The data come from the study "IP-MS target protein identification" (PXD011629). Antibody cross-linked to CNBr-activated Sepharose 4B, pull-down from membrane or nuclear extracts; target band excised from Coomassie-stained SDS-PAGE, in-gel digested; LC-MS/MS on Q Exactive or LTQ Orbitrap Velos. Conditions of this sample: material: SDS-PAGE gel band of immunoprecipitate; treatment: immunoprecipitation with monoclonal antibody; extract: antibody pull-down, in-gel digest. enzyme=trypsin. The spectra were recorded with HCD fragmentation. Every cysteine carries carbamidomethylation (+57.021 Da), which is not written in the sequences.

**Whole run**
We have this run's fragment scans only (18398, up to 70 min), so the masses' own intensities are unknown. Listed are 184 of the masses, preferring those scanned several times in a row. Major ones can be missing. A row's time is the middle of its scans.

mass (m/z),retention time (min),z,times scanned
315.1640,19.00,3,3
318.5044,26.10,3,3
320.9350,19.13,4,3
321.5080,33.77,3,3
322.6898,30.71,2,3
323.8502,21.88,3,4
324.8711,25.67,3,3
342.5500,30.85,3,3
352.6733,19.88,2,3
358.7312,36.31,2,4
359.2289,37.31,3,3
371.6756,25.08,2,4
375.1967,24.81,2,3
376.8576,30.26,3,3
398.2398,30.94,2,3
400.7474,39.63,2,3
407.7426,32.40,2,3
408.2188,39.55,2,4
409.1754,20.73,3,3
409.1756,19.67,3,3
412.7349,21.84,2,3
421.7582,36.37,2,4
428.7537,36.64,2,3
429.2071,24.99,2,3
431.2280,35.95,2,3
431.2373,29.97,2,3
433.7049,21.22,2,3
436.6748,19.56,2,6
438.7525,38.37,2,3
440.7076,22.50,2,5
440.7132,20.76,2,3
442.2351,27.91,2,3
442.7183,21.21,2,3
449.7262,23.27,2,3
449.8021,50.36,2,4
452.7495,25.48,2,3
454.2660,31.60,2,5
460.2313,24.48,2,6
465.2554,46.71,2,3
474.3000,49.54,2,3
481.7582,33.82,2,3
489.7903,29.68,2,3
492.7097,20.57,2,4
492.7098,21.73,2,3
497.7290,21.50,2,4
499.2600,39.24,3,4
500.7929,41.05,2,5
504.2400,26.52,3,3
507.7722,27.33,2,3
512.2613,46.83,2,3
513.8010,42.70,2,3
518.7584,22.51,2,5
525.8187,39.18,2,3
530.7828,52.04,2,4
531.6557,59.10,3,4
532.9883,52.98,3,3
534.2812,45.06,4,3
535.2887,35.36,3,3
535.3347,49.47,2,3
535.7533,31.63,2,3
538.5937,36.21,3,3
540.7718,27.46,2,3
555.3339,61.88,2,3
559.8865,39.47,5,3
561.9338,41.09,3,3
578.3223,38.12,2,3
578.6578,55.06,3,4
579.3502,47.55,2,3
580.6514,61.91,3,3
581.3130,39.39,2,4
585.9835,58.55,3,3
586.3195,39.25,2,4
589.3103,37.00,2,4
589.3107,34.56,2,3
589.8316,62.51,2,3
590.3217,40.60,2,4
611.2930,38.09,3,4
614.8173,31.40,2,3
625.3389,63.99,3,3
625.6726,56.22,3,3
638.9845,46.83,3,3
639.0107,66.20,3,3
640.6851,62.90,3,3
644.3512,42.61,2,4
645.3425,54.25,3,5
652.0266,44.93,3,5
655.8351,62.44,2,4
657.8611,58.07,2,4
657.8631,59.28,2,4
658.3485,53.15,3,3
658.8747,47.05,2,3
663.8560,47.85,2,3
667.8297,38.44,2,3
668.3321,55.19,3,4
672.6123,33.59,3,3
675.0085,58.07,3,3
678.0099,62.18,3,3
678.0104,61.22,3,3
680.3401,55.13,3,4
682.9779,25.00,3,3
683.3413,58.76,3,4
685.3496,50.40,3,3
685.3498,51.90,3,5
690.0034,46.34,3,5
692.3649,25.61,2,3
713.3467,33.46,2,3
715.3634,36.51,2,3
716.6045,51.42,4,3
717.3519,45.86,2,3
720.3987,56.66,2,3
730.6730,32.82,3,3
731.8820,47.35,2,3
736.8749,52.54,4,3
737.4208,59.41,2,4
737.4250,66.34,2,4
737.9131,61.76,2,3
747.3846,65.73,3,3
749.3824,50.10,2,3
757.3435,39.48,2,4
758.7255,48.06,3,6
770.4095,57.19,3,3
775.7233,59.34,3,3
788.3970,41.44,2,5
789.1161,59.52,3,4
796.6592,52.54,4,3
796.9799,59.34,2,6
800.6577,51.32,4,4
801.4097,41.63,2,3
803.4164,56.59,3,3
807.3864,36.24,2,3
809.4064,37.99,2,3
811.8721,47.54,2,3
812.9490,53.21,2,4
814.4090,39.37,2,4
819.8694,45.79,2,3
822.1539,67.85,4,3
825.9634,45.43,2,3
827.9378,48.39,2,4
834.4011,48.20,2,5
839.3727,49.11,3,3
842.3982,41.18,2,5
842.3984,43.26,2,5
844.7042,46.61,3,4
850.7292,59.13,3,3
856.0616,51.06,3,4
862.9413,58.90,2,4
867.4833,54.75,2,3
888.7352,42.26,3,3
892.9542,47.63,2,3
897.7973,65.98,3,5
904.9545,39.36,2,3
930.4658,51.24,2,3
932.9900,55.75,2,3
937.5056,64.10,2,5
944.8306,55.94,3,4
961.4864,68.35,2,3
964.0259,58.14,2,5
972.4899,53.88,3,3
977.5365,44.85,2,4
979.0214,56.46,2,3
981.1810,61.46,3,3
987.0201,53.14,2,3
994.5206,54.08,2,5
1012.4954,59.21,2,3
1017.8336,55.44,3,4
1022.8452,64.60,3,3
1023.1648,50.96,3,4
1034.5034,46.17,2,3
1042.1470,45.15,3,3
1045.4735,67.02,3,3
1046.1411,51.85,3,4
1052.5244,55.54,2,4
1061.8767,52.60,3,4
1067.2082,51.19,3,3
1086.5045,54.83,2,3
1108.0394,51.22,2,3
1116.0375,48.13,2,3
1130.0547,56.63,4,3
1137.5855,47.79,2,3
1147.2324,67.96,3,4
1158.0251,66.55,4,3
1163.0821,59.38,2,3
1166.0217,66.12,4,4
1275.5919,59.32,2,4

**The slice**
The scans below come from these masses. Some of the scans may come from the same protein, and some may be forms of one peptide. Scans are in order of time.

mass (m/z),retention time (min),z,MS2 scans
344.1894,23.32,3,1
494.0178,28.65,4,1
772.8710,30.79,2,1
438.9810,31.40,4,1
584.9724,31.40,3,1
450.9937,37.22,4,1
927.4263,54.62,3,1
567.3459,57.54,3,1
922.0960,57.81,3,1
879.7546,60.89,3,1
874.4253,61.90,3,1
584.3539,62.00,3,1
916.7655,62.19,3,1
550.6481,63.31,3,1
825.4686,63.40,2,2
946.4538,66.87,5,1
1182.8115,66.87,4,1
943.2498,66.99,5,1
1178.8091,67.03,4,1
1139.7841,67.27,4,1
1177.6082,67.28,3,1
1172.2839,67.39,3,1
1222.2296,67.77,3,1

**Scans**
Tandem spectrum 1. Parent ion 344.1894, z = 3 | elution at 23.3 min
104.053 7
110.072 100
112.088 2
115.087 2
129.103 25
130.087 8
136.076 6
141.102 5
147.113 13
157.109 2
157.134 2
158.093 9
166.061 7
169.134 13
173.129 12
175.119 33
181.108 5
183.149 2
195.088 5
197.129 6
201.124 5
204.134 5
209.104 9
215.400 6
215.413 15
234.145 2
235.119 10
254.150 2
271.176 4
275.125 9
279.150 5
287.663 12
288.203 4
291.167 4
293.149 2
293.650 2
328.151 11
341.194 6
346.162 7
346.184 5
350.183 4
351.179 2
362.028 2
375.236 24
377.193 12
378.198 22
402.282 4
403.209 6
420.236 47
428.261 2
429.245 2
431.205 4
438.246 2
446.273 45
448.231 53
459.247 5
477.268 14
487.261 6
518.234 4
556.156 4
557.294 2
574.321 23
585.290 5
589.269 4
Match: RYGAHASLR, 99%
Protein: Olfactomedin-like protein 3 (OLFML3, Q9NRN5, Homo sapiens)
Peaks accounted for: 110.072 -> immonium H | 448.231 -> b4 | 420.236 -> a4 | 446.273 -> y4 | 175.119 -> y1 | 375.236 -> y3 | 173.129 -> internal SL-CO | 377.193 -> b3 | 209.104 -> internal AH | 158.093 -> y1-NH3 | 136.076 -> immonium Y | 181.108 -> internal AH-CO | 201.124 -> internal SL | 585.290 -> b5 | 288.203 -> y2 | 271.176 -> y2-NH3 | 431.205 -> b4-NH3 | 428.261 -> y4-H2O | 557.294 -> a5 | 293.149 -> b5++ | 157.109 -> y1-H2O | 112.088 -> immonium R-NH3 | 429.245 -> y4-NH3

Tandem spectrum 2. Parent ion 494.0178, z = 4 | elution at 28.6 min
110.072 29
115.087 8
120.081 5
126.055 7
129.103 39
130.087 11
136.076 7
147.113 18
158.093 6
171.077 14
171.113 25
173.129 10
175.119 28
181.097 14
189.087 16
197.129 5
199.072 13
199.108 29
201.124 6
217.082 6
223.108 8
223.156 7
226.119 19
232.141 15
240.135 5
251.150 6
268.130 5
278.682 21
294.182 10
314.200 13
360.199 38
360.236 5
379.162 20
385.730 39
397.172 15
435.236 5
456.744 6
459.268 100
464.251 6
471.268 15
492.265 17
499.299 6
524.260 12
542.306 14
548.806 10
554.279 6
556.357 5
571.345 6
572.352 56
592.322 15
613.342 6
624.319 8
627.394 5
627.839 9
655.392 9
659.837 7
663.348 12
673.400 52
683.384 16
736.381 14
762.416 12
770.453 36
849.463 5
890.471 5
Match: no peptide assigned

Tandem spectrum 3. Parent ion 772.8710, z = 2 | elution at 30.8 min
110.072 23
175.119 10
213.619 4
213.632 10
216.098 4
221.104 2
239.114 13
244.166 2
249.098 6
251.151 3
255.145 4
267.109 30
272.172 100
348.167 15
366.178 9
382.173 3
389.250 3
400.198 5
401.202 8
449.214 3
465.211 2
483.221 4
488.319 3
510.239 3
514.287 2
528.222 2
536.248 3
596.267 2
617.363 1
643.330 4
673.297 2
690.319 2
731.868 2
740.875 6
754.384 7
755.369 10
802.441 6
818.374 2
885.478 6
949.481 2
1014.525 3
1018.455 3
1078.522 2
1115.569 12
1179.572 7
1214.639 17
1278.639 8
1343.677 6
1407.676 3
Match: HEVTEM[+15.9949]GQEVTLR, 99%
Protein: T cell receptor beta variable 12-3 (TRBV12-3, P01733, Homo sapiens) (or a close relative)
Peaks accounted for: 267.109 -> b2 | 110.072 -> immonium H | 1214.639 -> y11-CH4SO | 348.167 -> b3-H2O | 239.114 -> a2 | 1115.569 -> y10-CH4SO | 175.119 -> y1 | 366.178 -> b3 | 1278.639 -> y11 | 1179.572 -> y10 | 802.441 -> y7 | 249.098 -> b2-H2O | 1343.677 -> y12-CH4SO | 885.478 -> y8-CH4SO | 740.875 -> parent-CH4SO++ | 488.319 -> y4 | 389.250 -> y3 | 1014.525 -> y9-CH4SO | 449.214 -> b4-H2O | 1407.676 -> y12 | 596.267 -> b5 | 949.481 -> y8 | 1078.522 -> y9 | 617.363 -> y5

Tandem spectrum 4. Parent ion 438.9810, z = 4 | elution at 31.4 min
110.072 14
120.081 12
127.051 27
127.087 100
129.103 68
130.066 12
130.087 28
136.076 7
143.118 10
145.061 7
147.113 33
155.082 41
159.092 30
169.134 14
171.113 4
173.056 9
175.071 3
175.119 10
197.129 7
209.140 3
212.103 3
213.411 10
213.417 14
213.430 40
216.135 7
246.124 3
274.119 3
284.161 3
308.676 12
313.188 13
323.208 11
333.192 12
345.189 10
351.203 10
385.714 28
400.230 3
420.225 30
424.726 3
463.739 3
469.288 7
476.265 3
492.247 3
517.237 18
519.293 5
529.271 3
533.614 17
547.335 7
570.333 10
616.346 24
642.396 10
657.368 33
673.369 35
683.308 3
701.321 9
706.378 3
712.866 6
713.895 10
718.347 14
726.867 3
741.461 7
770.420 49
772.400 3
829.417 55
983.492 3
Match: GPGDSTRPSKPGPVSWK, 99%
Protein: Protein SCO1 homolog, mitochondrial (SCO1, O75880, Homo sapiens)
Peaks accounted for: 127.087 -> a2 | 129.103 -> y1-H2O | 770.420 -> y7 | 155.082 -> b2 | 673.369 -> y6 | 147.113 -> y1 | 159.092 -> immonium W | 420.225 -> y3 | 130.087 -> y1-NH3 | 385.714 -> y7++ | 616.346 -> y5 | 533.614 -> y15+++ | 169.134 -> internal PV-CO | 313.188 -> internal PSK | 308.676 -> y5++ | 333.192 -> y2 | 713.895 -> y13++ | 351.203 -> internal PGPV | 345.189 -> internal STR | 173.056 -> internal GD | 197.129 -> internal PV | 145.061 -> internal GD-CO | 216.135 -> internal SK | 469.288 -> internal RPSK | 519.293 -> y4 | 983.492 -> b10 | 284.161 -> internal PVS | 492.247 -> b10++ | 476.265 -> y13+++ | 212.103 -> b3 | 246.124 -> internal SW-CO | 274.119 -> internal SW | 424.726 -> y16++++

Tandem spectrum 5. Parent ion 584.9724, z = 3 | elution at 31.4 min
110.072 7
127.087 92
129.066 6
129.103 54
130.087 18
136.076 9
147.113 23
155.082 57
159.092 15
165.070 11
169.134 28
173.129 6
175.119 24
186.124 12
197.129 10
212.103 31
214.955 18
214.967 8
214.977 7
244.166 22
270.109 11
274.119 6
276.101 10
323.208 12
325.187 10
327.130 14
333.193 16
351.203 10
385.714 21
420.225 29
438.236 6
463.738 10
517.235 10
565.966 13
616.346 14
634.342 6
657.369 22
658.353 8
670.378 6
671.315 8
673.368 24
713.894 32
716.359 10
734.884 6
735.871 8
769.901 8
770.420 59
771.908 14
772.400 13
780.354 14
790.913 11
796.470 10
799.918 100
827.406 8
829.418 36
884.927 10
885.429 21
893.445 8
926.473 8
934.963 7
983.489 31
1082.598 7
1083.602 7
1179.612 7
The same neutral mass as scan 4, at another charge and at about the same time. The peaks in common include scan 4's y1, y2, y3, y5, y6, y7, y7++ and y13++.
Match: GPGDSTRPSKPGPVSWK, 99%
Protein: Protein SCO1 homolog, mitochondrial (SCO1, O75880, Homo sapiens)
Peaks accounted for: 799.918 -> y15++ | 127.087 -> a2 | 770.420 -> y7 | 155.082 -> b2 | 129.103 -> y1-H2O | 713.894 -> y13++ | 983.489 -> b10 | 212.103 -> b3 | 420.225 -> y3 | 169.134 -> internal PV-CO | 673.368 -> y6 | 147.113 -> y1 | 385.714 -> y7++ | 130.087 -> y1-NH3 | 333.193 -> y2 | 159.092 -> immonium W | 327.130 -> b4 | 616.346 -> y5 | 565.966 -> y16+++ | 270.109 -> internal PGD | 790.913 -> y15-H2O++ | 197.129 -> internal PV | 351.203 -> internal PGPV | 671.315 -> b7 | 1083.602 -> y10 iso1 | 1082.598 -> y10 | 438.236 -> internal PGPVS | 670.378 -> y12++ | 274.119 -> internal SW

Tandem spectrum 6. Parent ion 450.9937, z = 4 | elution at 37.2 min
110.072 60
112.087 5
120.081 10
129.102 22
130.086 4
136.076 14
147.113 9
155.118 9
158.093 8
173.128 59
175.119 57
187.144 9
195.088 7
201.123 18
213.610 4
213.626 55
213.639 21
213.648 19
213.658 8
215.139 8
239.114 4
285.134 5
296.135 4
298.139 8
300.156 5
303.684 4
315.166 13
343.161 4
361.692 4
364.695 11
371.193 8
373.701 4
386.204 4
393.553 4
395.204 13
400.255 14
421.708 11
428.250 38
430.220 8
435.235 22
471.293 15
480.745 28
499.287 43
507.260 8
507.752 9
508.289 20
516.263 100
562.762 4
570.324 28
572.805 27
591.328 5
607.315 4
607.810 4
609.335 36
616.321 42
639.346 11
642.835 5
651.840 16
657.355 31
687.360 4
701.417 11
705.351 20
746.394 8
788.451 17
Match: KGEIAASIATHMRPYR, 99%
Protein: Protein SCO1 homolog, mitochondrial (SCO1, O75880, Homo sapiens)
Peaks accounted for: 516.263 -> y8++ | 110.072 -> immonium H | 173.128 -> internal SI-CO | 175.119 -> y1 | 499.287 -> b5 | 616.321 -> y10++ | 428.250 -> b4 | 657.355 -> b7 | 480.745 -> y7++ | 570.324 -> b6 | 572.805 -> y9++ | 435.235 -> y3 | 705.351 -> y5-NH3 | 201.123 -> internal SI | 651.840 -> y11++ | 471.293 -> a5 | 136.076 -> immonium Y | 400.255 -> a4 | 315.166 -> b3 | 639.346 -> b7-H2O | 421.708 -> y6-NH3++ | 507.752 -> y8-NH3++ | 158.093 -> y1-NH3 | 298.139 -> b3-NH3 | 507.260 -> y8-H2O++ | 430.220 -> y6++ | 371.193 -> internal GEIA | 300.156 -> internal GEI | 112.087 -> immonium R-NH3 | 642.835 -> y11-H2O++ | 607.810 -> y10-NH3++ | 361.692 -> y5++ | 239.114 -> internal TH | 607.315 -> y10-H2O++ | 687.360 -> y12++

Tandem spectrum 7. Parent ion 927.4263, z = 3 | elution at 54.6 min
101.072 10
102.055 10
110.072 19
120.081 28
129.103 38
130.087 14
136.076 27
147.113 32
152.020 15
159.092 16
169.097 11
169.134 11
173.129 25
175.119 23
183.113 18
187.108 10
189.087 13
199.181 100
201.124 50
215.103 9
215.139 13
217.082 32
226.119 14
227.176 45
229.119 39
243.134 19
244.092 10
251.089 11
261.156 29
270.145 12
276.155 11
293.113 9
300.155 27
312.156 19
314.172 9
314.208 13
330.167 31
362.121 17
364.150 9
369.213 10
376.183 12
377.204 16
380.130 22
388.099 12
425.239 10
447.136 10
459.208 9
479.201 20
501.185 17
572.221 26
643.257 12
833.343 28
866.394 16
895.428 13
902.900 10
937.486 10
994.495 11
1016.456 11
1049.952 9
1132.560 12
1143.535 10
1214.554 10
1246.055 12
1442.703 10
Match: LLSELEYEAWM[+15.9949]EEFKNDM[+15.9949]LTEK, 90%
Protein: Metalloendopeptidase OMA1, mitochondrial (OMA1, Q96E52, Homo sapiens)
Peaks accounted for: 199.181 -> a2 | 227.176 -> b2 | 129.103 -> y1-H2O | 147.113 -> y1 | 330.167 -> internal LSE | 120.081 -> immonium F | 136.076 -> immonium Y | 312.156 -> internal LSE-H2O | 866.394 -> y7 | 159.092 -> immonium W | 377.204 -> y3 | 130.087 -> y1-NH3 | 314.208 -> b3 | 994.495 -> y8 | 276.155 -> y2 | 102.055 -> immonium E | 425.239 -> b4-H2O | 364.150 -> internal YEA | 459.208 -> internal SELE

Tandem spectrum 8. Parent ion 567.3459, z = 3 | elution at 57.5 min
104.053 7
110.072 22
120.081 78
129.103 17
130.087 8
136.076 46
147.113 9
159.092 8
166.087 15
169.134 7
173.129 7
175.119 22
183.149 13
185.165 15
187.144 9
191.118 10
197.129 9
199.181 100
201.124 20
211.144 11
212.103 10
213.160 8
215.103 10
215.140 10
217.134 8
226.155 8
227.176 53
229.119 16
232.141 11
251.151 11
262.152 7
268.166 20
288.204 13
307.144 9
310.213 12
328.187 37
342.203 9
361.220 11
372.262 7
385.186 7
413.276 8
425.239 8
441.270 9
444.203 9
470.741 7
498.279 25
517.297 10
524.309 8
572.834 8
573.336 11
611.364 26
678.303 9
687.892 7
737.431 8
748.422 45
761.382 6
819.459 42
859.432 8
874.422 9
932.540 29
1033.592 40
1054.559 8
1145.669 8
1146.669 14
Match: ILVDLLTLAHLHVSR, 99%
Protein: DnaJ homolog subfamily C member 13 (DNAJC13, O75165, Homo sapiens)
Peaks accounted for: 199.181 -> a2 | 227.176 -> b2 | 748.422 -> y6 | 819.459 -> y7 | 1033.592 -> y9 | 328.187 -> internal LVD | 932.540 -> y8 | 611.364 -> y5 | 498.279 -> y4 | 110.072 -> immonium H | 175.119 -> y1 | 201.124 -> internal DL-CO | 229.119 -> internal DL | 185.165 -> internal LV-CO | 1146.669 -> y10 | 251.151 -> internal HL | 361.220 -> y3 | 215.103 -> internal VD | 215.140 -> internal LT | 517.297 -> y9++ | 342.203 -> internal DLL | 441.270 -> b4 | 187.144 -> internal LT-CO | 197.129 -> internal LT-H2O | 737.431 -> y13++ | 413.276 -> a4 | 213.160 -> internal LV | 687.892 -> y12++ | 262.152 -> y2

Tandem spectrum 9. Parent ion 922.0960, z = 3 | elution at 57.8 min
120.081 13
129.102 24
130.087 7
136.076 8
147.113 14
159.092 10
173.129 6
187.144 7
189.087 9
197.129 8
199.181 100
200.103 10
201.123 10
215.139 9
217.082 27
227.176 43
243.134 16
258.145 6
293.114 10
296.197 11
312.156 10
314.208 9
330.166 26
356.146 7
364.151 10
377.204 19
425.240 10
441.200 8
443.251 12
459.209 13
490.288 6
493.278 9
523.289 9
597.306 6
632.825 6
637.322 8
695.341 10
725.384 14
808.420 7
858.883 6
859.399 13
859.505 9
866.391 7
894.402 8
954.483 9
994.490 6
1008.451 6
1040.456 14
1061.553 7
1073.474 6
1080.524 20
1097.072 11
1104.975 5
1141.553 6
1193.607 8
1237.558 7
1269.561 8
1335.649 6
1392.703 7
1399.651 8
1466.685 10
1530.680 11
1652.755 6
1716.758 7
Relative to scan 7, this peptide measures about 15.99 Da lighter. The peaks in common include that scan's b2, b3, y1, y3, y7 and y8.
Match: LLSELEYEAWMEEFKNDM[+15.9949]LTEK, 99%
Protein: Metalloendopeptidase OMA1, mitochondrial (OMA1, Q96E52, Homo sapiens)
Peaks accounted for: 199.181 -> a2 | 227.176 -> b2 | 217.082 -> internal SE | 330.166 -> internal LSE | 129.102 -> y1-H2O | 377.204 -> y3 | 243.134 -> internal EL | 1040.456 -> y16++ | 147.113 -> y1 | 459.209 -> internal SELE | 120.081 -> immonium F | 443.251 -> b4 | 1530.680 -> y12 | 296.197 -> b3-H2O | 201.123 -> internal LS | 293.114 -> internal EY | 364.151 -> internal YEA | 159.092 -> immonium W | 312.156 -> internal LSE-H2O | 425.240 -> b4-H2O | 1466.685 -> y12-CH4SO | 189.087 -> internal SE-CO | 215.139 -> internal LT | 314.208 -> b3 | 1269.561 -> y20++ | 894.402 -> y14++ | 136.076 -> immonium Y | 637.322 -> y5 | 197.129 -> internal LT-H2O | 1399.651 -> y11 | 866.391 -> y7 | 130.087 -> y1-NH3 | 187.144 -> internal LT-CO | 1237.558 -> y20-CH4SO++ | 1716.758 -> y13 | 258.145 -> y2-H2O | 858.883 -> y13++ | 1141.553 -> y9 | 1652.755 -> y13-CH4SO | 173.129 -> internal LS-CO | 994.490 -> y8 | 1335.649 -> y11-CH4SO | 1008.451 -> y16-CH4SO++ | 490.288 -> y4 | 1104.975 -> y17++

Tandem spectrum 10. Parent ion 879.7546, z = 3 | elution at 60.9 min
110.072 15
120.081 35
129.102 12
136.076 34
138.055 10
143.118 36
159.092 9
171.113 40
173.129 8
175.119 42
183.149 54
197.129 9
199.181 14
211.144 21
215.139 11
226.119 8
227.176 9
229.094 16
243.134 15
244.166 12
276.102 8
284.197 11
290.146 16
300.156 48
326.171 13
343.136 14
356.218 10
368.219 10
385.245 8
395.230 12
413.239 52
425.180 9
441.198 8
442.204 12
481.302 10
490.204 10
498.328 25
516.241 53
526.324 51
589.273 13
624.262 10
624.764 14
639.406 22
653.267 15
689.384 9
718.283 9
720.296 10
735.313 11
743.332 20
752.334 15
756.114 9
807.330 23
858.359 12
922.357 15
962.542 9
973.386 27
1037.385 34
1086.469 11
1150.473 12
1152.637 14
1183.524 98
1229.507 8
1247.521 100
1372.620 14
Match: GLELLIYFNNNVPIDDSGM[+15.9949]PEDR, 99%
Protein: T cell receptor beta variable 12-3 (TRBV12-3, P01733, Homo sapiens) (or a close relative)
Peaks accounted for: 1247.521 -> y11 | 1183.524 -> y11-CH4SO | 183.149 -> internal PI-CO | 516.241 -> y4 | 413.239 -> b4 | 526.324 -> b5 | 300.156 -> b3 | 175.119 -> y1 | 171.113 -> b2 | 143.118 -> a2 | 120.081 -> immonium F | 136.076 -> immonium Y | 1037.385 -> y9 | 973.386 -> y9-CH4SO | 498.328 -> a5 | 807.330 -> y7 | 639.406 -> b6 | 211.144 -> internal PI | 743.332 -> y7-CH4SO | 229.094 -> internal NN | 290.146 -> y2 | 243.134 -> internal LE | 922.357 -> y8 | 199.181 -> internal LL-CO | 624.764 -> y11++ iso1 | 343.136 -> internal NNN | 326.171 -> internal PID | 395.230 -> b4-H2O | 1150.473 -> y10 | 442.204 -> internal NNNV | 858.359 -> y8-CH4SO | 215.139 -> internal LE-CO | 1086.469 -> y10-CH4SO | 490.204 -> internal FNNN | 720.296 -> y6 | 624.262 -> y11++ | 356.218 -> internal LEL | 197.129 -> internal VP | 425.180 -> internal YFN | 227.176 -> internal LL | 441.198 -> internal PIDD | 385.245 -> a4 | 1229.507 -> y11-H2O

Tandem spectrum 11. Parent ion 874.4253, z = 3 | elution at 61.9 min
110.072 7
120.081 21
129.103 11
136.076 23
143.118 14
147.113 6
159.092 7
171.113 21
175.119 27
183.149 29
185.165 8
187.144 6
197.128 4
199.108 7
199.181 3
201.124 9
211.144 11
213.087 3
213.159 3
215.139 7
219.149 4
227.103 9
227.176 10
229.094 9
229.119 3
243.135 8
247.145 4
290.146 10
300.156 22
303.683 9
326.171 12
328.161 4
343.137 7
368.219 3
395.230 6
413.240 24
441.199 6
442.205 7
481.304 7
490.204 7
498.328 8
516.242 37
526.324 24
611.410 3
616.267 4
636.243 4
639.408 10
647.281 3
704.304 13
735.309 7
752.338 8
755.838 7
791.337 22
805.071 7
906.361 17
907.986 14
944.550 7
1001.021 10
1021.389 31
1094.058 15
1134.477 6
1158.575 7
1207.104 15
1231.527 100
Compared with scan 10, this peptide measures about 15.99 Da lighter. Recurring here: scan 10's b2, b3, b4, b5, b6, y1, y2 and y4. Shifted by that mass: that scan's y6 to 704.304, y7 to 791.337, y8 to 906.361, y9 to 1021.389, y10 to 1134.477.
Match: GLELLIYFNNNVPIDDSGMPEDR, 99%
Protein: T cell receptor beta variable 12-3 (TRBV12-3, P01733, Homo sapiens) (or a close relative)
Peaks accounted for: 1231.527 -> y11 | 516.242 -> y4 | 1021.389 -> y9 | 183.149 -> internal PI-CO | 175.119 -> y1 | 413.240 -> b4 | 526.324 -> b5 | 136.076 -> immonium Y | 300.156 -> b3 | 791.337 -> y7 | 171.113 -> b2 | 120.081 -> immonium F | 906.361 -> y8 | 143.118 -> a2 | 704.304 -> y6 | 326.171 -> internal PID | 211.144 -> internal PI | 290.146 -> y2 | 227.176 -> internal LL | 639.408 -> b6 | 227.103 -> internal PE | 229.094 -> internal NN | 201.124 -> internal ID-CO | 243.135 -> internal LE | 498.328 -> a5 | 490.204 -> internal FNNN | 199.108 -> internal PE-CO | 442.205 -> internal NNNV | 343.137 -> internal NNN | 215.139 -> internal LE-CO | 395.230 -> b4-H2O | 1134.477 -> y10 | 441.199 -> internal PIDD | 197.128 -> internal VP | 328.161 -> internal NNV | 616.267 -> y11++ | 647.281 -> y5 | 199.181 -> internal LL-CO | 229.119 -> internal ID | 611.410 -> a6

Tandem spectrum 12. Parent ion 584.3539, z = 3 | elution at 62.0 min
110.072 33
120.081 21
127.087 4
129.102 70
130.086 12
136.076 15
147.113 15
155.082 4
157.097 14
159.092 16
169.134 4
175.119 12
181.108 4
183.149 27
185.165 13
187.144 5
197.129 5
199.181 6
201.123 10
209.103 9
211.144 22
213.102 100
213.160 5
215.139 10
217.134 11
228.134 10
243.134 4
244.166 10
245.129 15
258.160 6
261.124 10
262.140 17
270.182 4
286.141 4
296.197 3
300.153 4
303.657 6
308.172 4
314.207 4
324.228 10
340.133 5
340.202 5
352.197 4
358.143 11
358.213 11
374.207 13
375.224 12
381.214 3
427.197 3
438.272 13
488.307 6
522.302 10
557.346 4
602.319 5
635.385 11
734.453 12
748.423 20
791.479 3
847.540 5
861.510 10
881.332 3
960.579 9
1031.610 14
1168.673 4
Match: GVLVTLHAVLPYLLDK, 99%
Protein: Peroxisome biogenesis factor 10 (PEX10, O60683, Homo sapiens)
Peaks accounted for: 129.102 -> a2 | 110.072 -> immonium H | 748.423 -> y6 | 262.140 -> y2 | 147.113 -> y1 | 136.076 -> immonium Y | 1031.610 -> y9 | 157.097 -> b2 | 374.207 -> internal LPY | 375.224 -> y3 | 130.086 -> y1-NH3 | 861.510 -> y7 | 960.579 -> y8 | 488.307 -> y4 | 602.319 -> internal PYLLD | 352.197 -> internal TLH | 270.182 -> b3 | 1168.673 -> y10 | 308.172 -> internal HAV | 314.207 -> internal LVT | 296.197 -> internal LVT-H2O | 791.479 -> b8

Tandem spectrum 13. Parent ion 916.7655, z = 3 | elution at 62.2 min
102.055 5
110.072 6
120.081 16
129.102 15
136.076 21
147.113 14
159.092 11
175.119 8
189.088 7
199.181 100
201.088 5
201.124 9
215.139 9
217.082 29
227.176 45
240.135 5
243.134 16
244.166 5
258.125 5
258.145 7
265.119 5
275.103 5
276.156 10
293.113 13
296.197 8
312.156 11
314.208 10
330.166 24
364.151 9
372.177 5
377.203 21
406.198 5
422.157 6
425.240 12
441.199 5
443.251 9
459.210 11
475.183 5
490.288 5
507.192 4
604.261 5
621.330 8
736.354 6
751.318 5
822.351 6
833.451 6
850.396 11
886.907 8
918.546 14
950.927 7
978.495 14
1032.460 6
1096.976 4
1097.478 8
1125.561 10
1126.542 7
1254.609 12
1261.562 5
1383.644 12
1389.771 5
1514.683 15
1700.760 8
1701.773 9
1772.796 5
Relative to scan 9, the neutral mass is about 15.99 Da lighter. The peaks in common include scan 9's b2, b3, b4, y1, y3 and y4. Moved by the same mass: that scan's y5 to 621.330, y7 to 850.396, y8 to 978.495, y9 to 1125.561, y11 to 1383.644.
Match: LLSELEYEAWMEEFKNDMLTEK, 99%
Protein: Metalloendopeptidase OMA1, mitochondrial (OMA1, Q96E52, Homo sapiens)
Peaks accounted for: 199.181 -> a2 | 227.176 -> b2 | 217.082 -> internal SE | 330.166 -> internal LSE | 136.076 -> immonium Y | 377.203 -> y3 | 243.134 -> internal EL | 120.081 -> immonium F | 1514.683 -> y12 | 129.102 -> y1-H2O | 147.113 -> y1 | 978.495 -> y8 | 293.113 -> internal EY | 1383.644 -> y11 | 1254.609 -> y10 | 425.240 -> b4-H2O | 459.210 -> internal SELE | 312.156 -> internal LSE-H2O | 850.396 -> y7 | 159.092 -> immonium W | 314.208 -> b3 | 276.156 -> y2 | 1125.561 -> y9 | 215.139 -> internal LT | 1701.773 -> y13 iso1 | 201.124 -> internal LS | 364.151 -> internal YEA | 443.251 -> b4 | 296.197 -> b3-H2O | 1097.478 -> y17++ iso1 | 1700.760 -> y13 | 621.330 -> y5 | 189.088 -> internal SE-CO | 950.927 -> y15++ | 258.145 -> y2-H2O | 422.157 -> internal EYE | 1032.460 -> y16++ | 736.354 -> y6 | 490.288 -> y4 | 275.103 -> internal EY-H2O | 1261.562 -> y20++ | 258.125 -> internal AW | 201.088 -> internal EA | 265.119 -> internal EY-CO | 102.055 -> immonium E | 406.198 -> internal LEY | 372.177 -> internal ELE | 1096.976 -> y17++

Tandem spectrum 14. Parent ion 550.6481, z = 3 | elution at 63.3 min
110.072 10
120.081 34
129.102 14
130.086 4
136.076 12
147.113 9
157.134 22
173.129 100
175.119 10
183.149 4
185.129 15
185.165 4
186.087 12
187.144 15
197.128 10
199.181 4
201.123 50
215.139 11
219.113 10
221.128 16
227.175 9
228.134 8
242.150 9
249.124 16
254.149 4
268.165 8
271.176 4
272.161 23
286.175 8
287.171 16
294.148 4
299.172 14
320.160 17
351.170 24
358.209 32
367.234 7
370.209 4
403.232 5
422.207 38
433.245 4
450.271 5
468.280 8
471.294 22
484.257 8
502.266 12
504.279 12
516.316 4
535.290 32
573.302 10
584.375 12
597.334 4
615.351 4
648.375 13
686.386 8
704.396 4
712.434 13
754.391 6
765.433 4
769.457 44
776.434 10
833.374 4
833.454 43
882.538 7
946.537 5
Match: SLAITFAIGGALLAGM[+15.9949]K, 99%
Protein: Protein SCO1 homolog, mitochondrial (SCO1, O75880, Homo sapiens)
Peaks accounted for: 173.129 -> a2 | 201.123 -> b2 | 769.457 -> y9-CH4SO | 833.454 -> y9 | 422.207 -> y4 | 120.081 -> immonium F | 535.290 -> y5 | 358.209 -> y4-CH4SO | 351.170 -> y3 | 272.161 -> b3 | 471.294 -> y5-CH4SO | 157.134 -> internal LA-CO | 320.160 -> internal TFA | 249.124 -> internal TF | 287.171 -> y3-CH4SO | 221.128 -> internal TF-CO | 187.144 -> internal IT-CO | 185.129 -> internal LA | 299.172 -> internal AIGG | 129.102 -> y1-H2O | 648.375 -> y6 | 712.434 -> y8-CH4SO | 584.375 -> y6-CH4SO | 186.087 -> internal GGA | 215.139 -> internal IT | 776.434 -> y8 | 197.128 -> internal IT-H2O | 219.113 -> internal FA | 147.113 -> y1 | 242.150 -> internal AIG | 227.175 -> internal LL | 268.165 -> internal AIT-H2O | 228.134 -> internal IGG | 686.386 -> b7-H2O | 468.280 -> b5-H2O | 286.175 -> internal AIT | 882.538 -> y10-CH4SO | 367.234 -> b4-H2O | 946.537 -> y10 | 254.149 -> b3-H2O | 199.181 -> internal LL-CO | 130.086 -> y1-NH3 | 433.245 -> internal AITF | 294.148 -> y2 | 704.396 -> b7 | 615.351 -> b6-H2O

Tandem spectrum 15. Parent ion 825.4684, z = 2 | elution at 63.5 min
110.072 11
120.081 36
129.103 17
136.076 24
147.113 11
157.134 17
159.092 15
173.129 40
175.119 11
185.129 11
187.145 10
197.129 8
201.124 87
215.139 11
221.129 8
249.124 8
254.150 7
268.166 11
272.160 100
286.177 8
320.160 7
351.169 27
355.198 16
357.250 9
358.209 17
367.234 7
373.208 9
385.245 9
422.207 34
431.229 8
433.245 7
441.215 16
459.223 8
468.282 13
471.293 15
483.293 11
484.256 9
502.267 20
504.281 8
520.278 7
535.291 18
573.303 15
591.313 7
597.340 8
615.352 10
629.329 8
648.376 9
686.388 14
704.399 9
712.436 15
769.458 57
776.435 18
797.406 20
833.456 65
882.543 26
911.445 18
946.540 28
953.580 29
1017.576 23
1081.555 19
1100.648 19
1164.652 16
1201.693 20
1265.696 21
The same neutral mass as scan 14, at another charge and at about the same time. The peaks in common include that scan's y1, y3, y4, y5, y6, y8, y9 and y10.
Match: SLAITFAIGGALLAGM[+15.9949]K, 99%
Protein: Protein SCO1 homolog, mitochondrial (SCO1, O75880, Homo sapiens)
Peaks accounted for: 272.160 -> b3 | 201.124 -> b2 | 833.456 -> y9 | 769.458 -> y9-CH4SO | 173.129 -> a2 | 120.081 -> immonium F | 422.207 -> y4 | 953.580 -> y11-CH4SO | 946.540 -> y10 | 351.169 -> y3 | 882.543 -> y10-CH4SO | 1017.576 -> y11 | 1265.696 -> y13 | 1201.693 -> y13-CH4SO | 1100.648 -> y12-CH4SO | 535.291 -> y5 | 776.435 -> y8 | 157.134 -> internal LA-CO | 129.103 -> y1-H2O | 358.209 -> y4-CH4SO | 1164.652 -> y12 | 712.436 -> y8-CH4SO | 471.293 -> y5-CH4SO | 686.388 -> b7-H2O | 468.282 -> b5-H2O | 215.139 -> internal IT | 147.113 -> y1 | 268.166 -> internal AIT-H2O | 185.129 -> internal LA | 187.145 -> internal IT-CO | 615.352 -> b6-H2O | 704.399 -> b7 | 385.245 -> b4 | 648.376 -> y6 | 357.250 -> a4 | 197.129 -> internal IT-H2O | 286.177 -> internal AIT | 221.129 -> internal TF-CO | 249.124 -> internal TF | 320.160 -> internal TFA | 367.234 -> b4-H2O | 433.245 -> internal AITF | 254.150 -> b3-H2O

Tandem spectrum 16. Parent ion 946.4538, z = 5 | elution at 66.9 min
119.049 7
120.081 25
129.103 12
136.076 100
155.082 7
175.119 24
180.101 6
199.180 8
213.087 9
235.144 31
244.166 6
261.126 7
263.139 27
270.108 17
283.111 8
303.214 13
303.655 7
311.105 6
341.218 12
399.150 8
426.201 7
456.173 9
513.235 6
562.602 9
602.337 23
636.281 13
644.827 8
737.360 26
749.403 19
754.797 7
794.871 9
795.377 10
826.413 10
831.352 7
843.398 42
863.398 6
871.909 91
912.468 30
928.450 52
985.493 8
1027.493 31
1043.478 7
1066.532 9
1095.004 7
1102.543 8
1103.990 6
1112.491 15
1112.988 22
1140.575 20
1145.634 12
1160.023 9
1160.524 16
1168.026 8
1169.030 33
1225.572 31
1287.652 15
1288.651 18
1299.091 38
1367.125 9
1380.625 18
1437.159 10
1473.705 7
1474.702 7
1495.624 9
Match: VYYSPGPKDEDEDYIVDHTIIM[+15.9949]YLIGPDGEFLDYFGQNKR, 90%
Protein: Protein SCO1 homolog, mitochondrial (SCO1, O75880, Homo sapiens)
Peaks accounted for: 136.076 -> immonium Y | 871.909 -> y15++ | 928.450 -> y16++ | 843.398 -> y14++ | 1299.091 -> b22++ | 1169.030 -> b20++ | 1225.572 -> b21++ | 235.144 -> a2 | 1027.493 -> y8 | 912.468 -> y7 | 263.139 -> b2 | 737.360 -> y12++ | 120.081 -> immonium F | 175.119 -> y1 | 602.337 -> y5 | 1112.988 -> b19++ iso1 | 1140.575 -> y9 | 749.403 -> y6 | 1380.625 -> b23++ | 1288.651 -> y10 iso1 | 270.108 -> internal GPD | 1160.524 -> b20-NH3++ | 1112.491 -> b19++ | 1287.652 -> y10 | 303.214 -> y2 | 1437.159 -> b24++ | 795.377 -> y13++ iso1 | 1160.023 -> b20-H2O++ | 213.087 -> internal PD | 1066.532 -> y18++ | 562.602 -> y14+++ | 794.871 -> y13++ | 1495.624 -> b13 | 399.150 -> internal PDGE | 283.111 -> internal M[+15.9949]Y-CO | 426.201 -> b3 | 155.082 -> internal PG | 1474.702 -> y12 iso1 | 261.126 -> internal IM[+15.9949] | 1473.705 -> y12 | 863.398 -> y15-NH3++ | 513.235 -> b4 | 311.105 -> internal M[+15.9949]Y

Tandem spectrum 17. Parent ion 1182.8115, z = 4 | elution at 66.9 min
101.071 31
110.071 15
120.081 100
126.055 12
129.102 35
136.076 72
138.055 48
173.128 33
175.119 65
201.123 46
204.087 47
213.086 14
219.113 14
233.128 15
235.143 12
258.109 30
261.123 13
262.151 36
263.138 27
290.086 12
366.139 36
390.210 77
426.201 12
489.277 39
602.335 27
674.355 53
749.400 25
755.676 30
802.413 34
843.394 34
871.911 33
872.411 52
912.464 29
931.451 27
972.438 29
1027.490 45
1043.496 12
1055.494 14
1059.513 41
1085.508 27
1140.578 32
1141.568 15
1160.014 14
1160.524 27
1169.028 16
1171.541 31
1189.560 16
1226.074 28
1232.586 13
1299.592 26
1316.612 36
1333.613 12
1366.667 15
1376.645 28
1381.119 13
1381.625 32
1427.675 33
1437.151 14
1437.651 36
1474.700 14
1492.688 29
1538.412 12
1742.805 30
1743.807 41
Same neutral mass as scan 16, in a different charge state and at about the same time. Recurring here: that scan's y1, y5, y6, y7, y8, y9, y14++ and y15++.
Match: VYYSPGPKDEDEDYIVDHTIIM[+15.9949]YLIGPDGEFLDYFGQNKR, 90%
Protein: Protein SCO1 homolog, mitochondrial (SCO1, O75880, Homo sapiens)
Peaks accounted for: 120.081 -> immonium F | 136.076 -> immonium Y | 175.119 -> y1 | 872.411 -> y15++ iso1 | 1027.490 -> y8 | 1743.807 -> y15 iso1 | 1437.651 -> b24++ iso1 | 843.394 -> y14++ | 871.911 -> y15++ | 1140.578 -> y9 | 101.071 -> immonium Q | 1742.805 -> y15 | 912.464 -> y7 | 263.138 -> b2 | 1160.524 -> b20-NH3++ | 602.335 -> y5 | 749.400 -> y6 | 1169.028 -> b20++ | 110.071 -> immonium H | 1437.151 -> b24++ | 1160.014 -> b20-H2O++ | 235.143 -> a2 | 426.201 -> b3

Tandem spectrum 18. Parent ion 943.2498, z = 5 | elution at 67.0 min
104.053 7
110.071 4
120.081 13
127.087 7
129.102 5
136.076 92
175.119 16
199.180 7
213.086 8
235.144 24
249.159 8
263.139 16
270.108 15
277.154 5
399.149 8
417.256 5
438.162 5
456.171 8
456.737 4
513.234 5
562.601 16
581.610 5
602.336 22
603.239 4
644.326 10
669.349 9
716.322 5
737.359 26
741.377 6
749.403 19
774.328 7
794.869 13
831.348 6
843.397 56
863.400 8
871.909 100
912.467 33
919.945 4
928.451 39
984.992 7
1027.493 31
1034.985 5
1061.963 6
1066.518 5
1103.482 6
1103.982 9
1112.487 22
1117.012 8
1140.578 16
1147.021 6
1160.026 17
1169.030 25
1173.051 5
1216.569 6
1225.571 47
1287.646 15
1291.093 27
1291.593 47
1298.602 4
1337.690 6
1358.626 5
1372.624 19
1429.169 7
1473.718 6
Compared with scan 17, this peptide measures about 16.00 Da lighter. Recurring here: that scan's y1, y5, y6, y7, y8, y9, y14++ and y15++. Shifted by that mass, divided by the ion's charge: scan 17's b24++ to 1429.169.
Match: VYYSPGPKDEDEDYIVDHTIIMYLIGPDGEFLDYFGQNKR, 99%
Protein: Protein SCO1 homolog, mitochondrial (SCO1, O75880, Homo sapiens)
Peaks accounted for: 871.909 -> y15++ | 136.076 -> immonium Y | 843.397 -> y14++ | 1291.593 -> b22++ iso1 | 1225.571 -> b21++ | 928.451 -> y16++ | 912.467 -> y7 | 1027.493 -> y8 | 1291.093 -> b22++ | 737.359 -> y12++ | 1169.030 -> b20++ | 235.144 -> a2 | 602.336 -> y5 | 1112.487 -> b19++ | 749.403 -> y6 | 1372.624 -> b23++ | 1160.026 -> b20-H2O++ | 263.139 -> b2 | 1140.578 -> y9 | 175.119 -> y1 | 562.601 -> y14+++ | 1287.646 -> y10 | 270.108 -> internal GPD | 120.081 -> immonium F | 794.869 -> y13++ | 644.326 -> y10++ | 1103.982 -> b19-NH3++ | 863.400 -> y15-NH3++ | 249.159 -> internal YI-CO | 399.149 -> internal PDGE | 213.086 -> internal PD | 984.992 -> y17++ | 104.053 -> immonium M | 1429.169 -> b24++ | 1216.569 -> b21-H2O++ | 1103.482 -> b19-H2O++ | 1061.963 -> b18++ | 1473.718 -> y12 | 1066.518 -> y18++ | 581.610 -> y15+++ | 513.234 -> b4 | 417.256 -> y3 | 277.154 -> internal YI | 456.737 -> y7++ | 919.945 -> y16-NH3++ | 110.071 -> immonium H

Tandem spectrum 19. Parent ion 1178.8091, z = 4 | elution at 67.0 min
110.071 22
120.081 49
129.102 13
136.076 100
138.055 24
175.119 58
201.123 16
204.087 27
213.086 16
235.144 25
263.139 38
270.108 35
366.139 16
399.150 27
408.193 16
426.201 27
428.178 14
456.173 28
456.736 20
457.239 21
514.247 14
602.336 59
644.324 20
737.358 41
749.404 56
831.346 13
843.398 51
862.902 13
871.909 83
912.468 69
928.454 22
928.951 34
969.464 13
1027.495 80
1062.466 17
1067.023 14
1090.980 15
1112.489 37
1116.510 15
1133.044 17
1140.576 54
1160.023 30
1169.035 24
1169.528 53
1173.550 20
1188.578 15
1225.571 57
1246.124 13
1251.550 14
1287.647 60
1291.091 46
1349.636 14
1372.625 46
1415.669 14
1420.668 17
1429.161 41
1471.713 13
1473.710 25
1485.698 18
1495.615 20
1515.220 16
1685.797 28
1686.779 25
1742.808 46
Same neutral mass as scan 18, in a different charge state and at about the same time. Shared peaks include that scan's y9, y10, y10++, y12, y12++, y14++, y15++ and y16++.
Match: VYYSPGPKDEDEDYIVDHTIIMYLIGPDGEFLDYFGQNKR, 99%
Protein: Protein SCO1 homolog, mitochondrial (SCO1, O75880, Homo sapiens)
Peaks accounted for: 136.076 -> immonium Y | 871.909 -> y15++ | 1027.495 -> y8 | 912.468 -> y7 | 1287.647 -> y10 | 602.336 -> y5 | 175.119 -> y1 | 1225.571 -> b21++ | 749.404 -> y6 | 1140.576 -> y9 | 1169.528 -> b20++ iso1 | 843.398 -> y14++ | 120.081 -> immonium F | 1742.808 -> y15 | 1291.091 -> b22++ | 1372.625 -> b23++ | 737.358 -> y12++ | 1429.161 -> b24++ | 263.139 -> b2 | 1112.489 -> b19++ | 270.108 -> internal GPD | 928.951 -> y16++ iso1 | 1160.023 -> b20-H2O++ | 1685.797 -> y14 | 399.150 -> internal PDGE | 426.201 -> b3 | 1473.710 -> y12 | 235.144 -> a2 | 1169.035 -> b20++ | 110.071 -> immonium H | 928.454 -> y16++ | 457.239 -> y7++ iso1 | 1495.615 -> b13 | 456.736 -> y7++ | 644.324 -> y10++ | 1485.698 -> b25++ | 408.193 -> b3-H2O | 213.086 -> internal PD | 1188.578 -> y20++ | 514.247 -> y8++ | 1251.550 -> b11 | 862.902 -> y15-H2O++

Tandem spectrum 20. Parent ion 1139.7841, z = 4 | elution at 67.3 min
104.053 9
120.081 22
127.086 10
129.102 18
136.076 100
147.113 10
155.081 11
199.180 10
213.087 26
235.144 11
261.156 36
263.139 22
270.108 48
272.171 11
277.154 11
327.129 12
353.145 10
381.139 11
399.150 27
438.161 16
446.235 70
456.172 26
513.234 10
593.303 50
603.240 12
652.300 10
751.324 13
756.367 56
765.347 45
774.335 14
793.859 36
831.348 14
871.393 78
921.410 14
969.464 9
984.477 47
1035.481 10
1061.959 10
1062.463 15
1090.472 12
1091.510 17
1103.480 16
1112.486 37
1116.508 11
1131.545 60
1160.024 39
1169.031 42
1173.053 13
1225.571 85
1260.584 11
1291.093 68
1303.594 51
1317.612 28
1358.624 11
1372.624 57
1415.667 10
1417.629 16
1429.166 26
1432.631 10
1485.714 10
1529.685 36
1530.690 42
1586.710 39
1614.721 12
Relative to scan 19, the neutral mass is about 156.10 Da lighter. Shared peaks include that scan's b2, b19++, b20++, b21++, b22++, b23++, b24++ and b25++. Shifted by that mass: that scan's y5 to 446.235 (y4 here), y6 to 593.303 (y5 here), y7 to 756.367 (y6 here), y8 to 871.393 (y7 here), y9 to 984.477 (y8 here).
Match: VYYSPGPKDEDEDYIVDHTIIMYLIGPDGEFLDYFGQNK, 99%
Protein: Protein SCO1 homolog, mitochondrial (SCO1, O75880, Homo sapiens)
Peaks accounted for: 136.076 -> immonium Y | 1225.571 -> b21++ | 871.393 -> y7 | 446.235 -> y4 | 1291.093 -> b22++ | 1131.545 -> y9 | 1372.624 -> b23++ | 756.367 -> y6 | 593.303 -> y5 | 270.108 -> internal GPD | 984.477 -> y8 | 765.347 -> y13++ | 1530.690 -> y13 iso1 | 1169.031 -> b20++ | 1160.024 -> b20-H2O++ | 1586.710 -> y14 | 1112.486 -> b19++ | 793.859 -> y14++ | 1529.685 -> y13 | 261.156 -> y2 | 1317.612 -> y11 | 399.150 -> internal PDGE | 1429.166 -> b24++ | 213.087 -> internal PD | 263.139 -> b2 | 120.081 -> immonium F | 129.102 -> y1-H2O | 1103.480 -> b19-H2O++ | 1062.463 -> b18++ iso1 | 327.129 -> internal GPDG | 277.154 -> internal YI | 1260.584 -> y10 | 235.144 -> a2 | 155.081 -> internal PG | 1485.714 -> b25++ | 1432.631 -> y12 | 147.113 -> y1 | 513.234 -> b4 | 127.086 -> internal PG-CO | 1061.959 -> b18++ | 104.053 -> immonium M

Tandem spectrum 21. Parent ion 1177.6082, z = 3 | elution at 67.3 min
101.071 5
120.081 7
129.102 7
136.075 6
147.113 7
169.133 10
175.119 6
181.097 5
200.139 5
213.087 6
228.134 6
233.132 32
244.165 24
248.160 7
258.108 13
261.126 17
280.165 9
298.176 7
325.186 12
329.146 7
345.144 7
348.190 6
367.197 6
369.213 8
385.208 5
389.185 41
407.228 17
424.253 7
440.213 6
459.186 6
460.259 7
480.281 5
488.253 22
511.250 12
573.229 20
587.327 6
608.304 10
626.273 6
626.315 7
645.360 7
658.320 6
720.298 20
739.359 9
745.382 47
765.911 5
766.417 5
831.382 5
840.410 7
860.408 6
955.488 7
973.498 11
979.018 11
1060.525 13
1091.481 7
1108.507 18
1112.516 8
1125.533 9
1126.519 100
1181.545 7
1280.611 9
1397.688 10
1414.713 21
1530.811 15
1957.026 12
Match: M[+15.9949]IQVVDEIDSITTLPDLTPLFISIDPERDTK, 90%
Protein: Protein SCO1 homolog, mitochondrial (SCO1, O75880, Homo sapiens)
Peaks accounted for: 745.382 -> y6 | 389.185 -> b3 | 233.132 -> a2 | 488.253 -> b4 | 261.126 -> b2 | 1530.811 -> y13 | 1060.525 -> y9 | 325.186 -> b3-CH4SO | 1957.026 -> y17 | 973.498 -> y8 | 979.018 -> y17++ | 424.253 -> b4-CH4SO | 129.102 -> y1-H2O | 460.259 -> a4 | 248.160 -> y2 | 120.081 -> immonium F | 955.488 -> y8-H2O | 147.113 -> y1 | 348.190 -> internal FIS | 860.408 -> y7 | 831.382 -> b7 | 766.417 -> y13++ iso1 | 101.071 -> immonium Q | 765.911 -> y13++

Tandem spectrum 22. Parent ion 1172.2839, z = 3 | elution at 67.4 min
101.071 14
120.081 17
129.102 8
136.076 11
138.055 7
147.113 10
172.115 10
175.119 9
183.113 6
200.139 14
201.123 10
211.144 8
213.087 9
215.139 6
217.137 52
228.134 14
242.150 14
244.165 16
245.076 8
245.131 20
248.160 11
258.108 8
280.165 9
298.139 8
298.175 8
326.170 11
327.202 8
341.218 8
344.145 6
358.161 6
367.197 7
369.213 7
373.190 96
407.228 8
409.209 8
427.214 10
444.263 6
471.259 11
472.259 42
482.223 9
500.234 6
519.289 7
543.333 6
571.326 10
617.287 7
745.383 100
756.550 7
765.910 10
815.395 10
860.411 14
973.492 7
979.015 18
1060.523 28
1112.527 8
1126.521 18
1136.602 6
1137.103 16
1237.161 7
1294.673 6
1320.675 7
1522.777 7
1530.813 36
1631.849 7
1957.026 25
Against scan 21, this peptide measures about 15.97 Da lighter. Recurring here: that scan's y6, y7, y8, y9, y13, y13++, y17 and y17++. Shifted by that mass: scan 21's b7 to 815.395.
Match: MIQVVDEIDSITTLPDLTPLFISIDPERDTK, 99%
Protein: Protein SCO1 homolog, mitochondrial (SCO1, O75880, Homo sapiens)
Peaks accounted for: 745.383 -> y6 | 373.190 -> b3 | 217.137 -> a2 | 472.259 -> b4 | 1530.813 -> y13 | 1060.523 -> y9 | 1957.026 -> y17 | 245.131 -> b2 | 979.015 -> y17++ | 120.081 -> immonium F | 1137.103 -> y20++ iso1 | 242.150 -> internal IQ | 228.134 -> internal QV | 860.411 -> y7 | 200.139 -> internal QV-CO | 101.071 -> immonium Q | 248.160 -> y2 | 326.170 -> internal LPD | 765.910 -> y13++ | 815.395 -> b7 | 147.113 -> y1 | 571.326 -> b5 | 201.123 -> internal SI | 213.087 -> internal PD | 129.102 -> y1-H2O | 211.144 -> internal LP | 327.202 -> internal QVV | 341.218 -> internal IQV | 245.076 -> internal DE | 1112.527 -> b10-H2O | 1320.675 -> y11 | 973.492 -> y8 | 1631.849 -> y14 | 519.289 -> y4 | 183.113 -> internal SI-H2O | 215.139 -> internal IT | 444.263 -> a4 | 1136.602 -> y20++ | 543.333 -> a5 | 358.161 -> internal DEI | 344.145 -> internal VDE

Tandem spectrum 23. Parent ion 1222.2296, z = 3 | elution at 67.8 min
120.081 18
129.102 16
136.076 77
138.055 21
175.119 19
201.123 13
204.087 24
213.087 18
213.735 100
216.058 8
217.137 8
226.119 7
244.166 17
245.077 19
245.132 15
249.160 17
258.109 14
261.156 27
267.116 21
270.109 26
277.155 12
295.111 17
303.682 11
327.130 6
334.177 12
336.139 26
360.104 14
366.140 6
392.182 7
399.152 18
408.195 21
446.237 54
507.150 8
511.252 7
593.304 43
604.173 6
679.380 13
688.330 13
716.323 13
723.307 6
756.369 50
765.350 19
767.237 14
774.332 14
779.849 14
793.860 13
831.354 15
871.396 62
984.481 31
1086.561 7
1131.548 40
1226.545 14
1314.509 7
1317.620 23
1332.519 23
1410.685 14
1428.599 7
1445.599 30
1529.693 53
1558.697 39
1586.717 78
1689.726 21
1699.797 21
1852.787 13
Against scan 20, this peptide measures about 891.44 Da lighter. Recurring here: scan 20's y7, y8, y9, y11, y13, y13++, y14 and y14++. Shifted by that mass, divided by the ion's charge: that scan's b20++ to 723.307 (b12++ here), b21++ to 779.849 (b13++ here).
Match: DEDEDYIVDHTIIMYLIGPDGEFLDYFGQNK, 99%
Protein: Protein SCO1 homolog, mitochondrial (SCO1, O75880, Homo sapiens)
Peaks accounted for: 1586.717 -> y14 | 136.076 -> immonium Y | 871.396 -> y7 | 446.237 -> y4 | 1529.693 -> y13 | 756.369 -> y6 | 593.304 -> y5 | 1131.548 -> y9 | 1558.697 -> b13 | 984.481 -> y8 | 1445.599 -> b12 | 261.156 -> y2 | 270.109 -> internal GPD | 1332.519 -> b11 | 1317.620 -> y11 | 408.195 -> internal IMY | 1699.797 -> y15 | 267.116 -> internal MY-CO | 1689.726 -> b14 | 765.350 -> y13++ | 245.077 -> b2 | 213.087 -> internal PD | 399.152 -> internal PDGE | 120.081 -> immonium F | 249.160 -> internal YI-CO | 295.111 -> internal MY | 129.102 -> y1-H2O | 245.132 -> internal IM | 779.849 -> b13++ | 767.237 -> b6 | 360.104 -> b3 | 793.860 -> y14++ | 1852.787 -> b15 | 277.155 -> internal YI | 217.137 -> internal IM-CO | 392.182 -> internal DYI | 1314.509 -> b11-H2O | 723.307 -> b12++ | 604.173 -> b5 | 327.130 -> internal GPDG

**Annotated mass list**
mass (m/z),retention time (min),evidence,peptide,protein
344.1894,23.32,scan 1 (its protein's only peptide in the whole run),RYGAHASLR,OLFML3 (rests on one peptide)
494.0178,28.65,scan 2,not assigned,-
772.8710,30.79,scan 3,HEVTEM[+15.9949]GQEVTLR,TRBV12-3 (or a close relative)
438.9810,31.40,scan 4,GPGDSTRPSKPGPVSWK,SCO1
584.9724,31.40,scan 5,GPGDSTRPSKPGPVSWK,SCO1
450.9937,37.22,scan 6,KGEIAASIATHMRPYR,SCO1
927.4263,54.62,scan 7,LLSELEYEAWM[+15.9949]EEFKNDM[+15.9949]LTEK,OMA1
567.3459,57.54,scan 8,ILVDLLTLAHLHVSR,DNAJC13
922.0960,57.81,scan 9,LLSELEYEAWMEEFKNDM[+15.9949]LTEK,OMA1
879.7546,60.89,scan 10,GLELLIYFNNNVPIDDSGM[+15.9949]PEDR,TRBV12-3 (or a close relative)
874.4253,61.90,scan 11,GLELLIYFNNNVPIDDSGMPEDR,TRBV12-3 (or a close relative)
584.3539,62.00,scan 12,GVLVTLHAVLPYLLDK,PEX10
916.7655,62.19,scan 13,LLSELEYEAWMEEFKNDMLTEK,OMA1
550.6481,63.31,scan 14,SLAITFAIGGALLAGM[+15.9949]K,SCO1
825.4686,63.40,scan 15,SLAITFAIGGALLAGM[+15.9949]K,SCO1
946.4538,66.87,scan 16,VYYSPGPKDEDEDYIVDHTIIM[+15.9949]YLIGPDGEFLDYFGQNKR,SCO1
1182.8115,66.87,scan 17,VYYSPGPKDEDEDYIVDHTIIM[+15.9949]YLIGPDGEFLDYFGQNKR,SCO1
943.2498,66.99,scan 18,VYYSPGPKDEDEDYIVDHTIIMYLIGPDGEFLDYFGQNKR,SCO1
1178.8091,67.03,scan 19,VYYSPGPKDEDEDYIVDHTIIMYLIGPDGEFLDYFGQNKR,SCO1
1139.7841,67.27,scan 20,VYYSPGPKDEDEDYIVDHTIIMYLIGPDGEFLDYFGQNK,SCO1
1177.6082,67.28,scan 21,M[+15.9949]IQVVDEIDSITTLPDLTPLFISIDPERDTK,SCO1
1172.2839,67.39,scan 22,MIQVVDEIDSITTLPDLTPLFISIDPERDTK,SCO1
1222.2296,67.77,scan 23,DEDEDYIVDHTIIMYLIGPDGEFLDYFGQNK,SCO1

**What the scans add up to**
- Scans 3, 10 and 11: 2 peptides of T cell receptor beta variable 12-3 (TRBV12-3, P01733, Homo sapiens). These scans cover residues 29-41 and 61-83 of its 115 residues. Each could also come from a close relative.
- Scans 4, 5, 6, 14, 15, 16, 17, 18, 19, 20, 21, 22 and 23: 7 peptides of Protein SCO1 homolog, mitochondrial (SCO1, O75880, Homo sapiens). These scans cover residues 80-113, 180-210 and 243-298 of its 301 residues.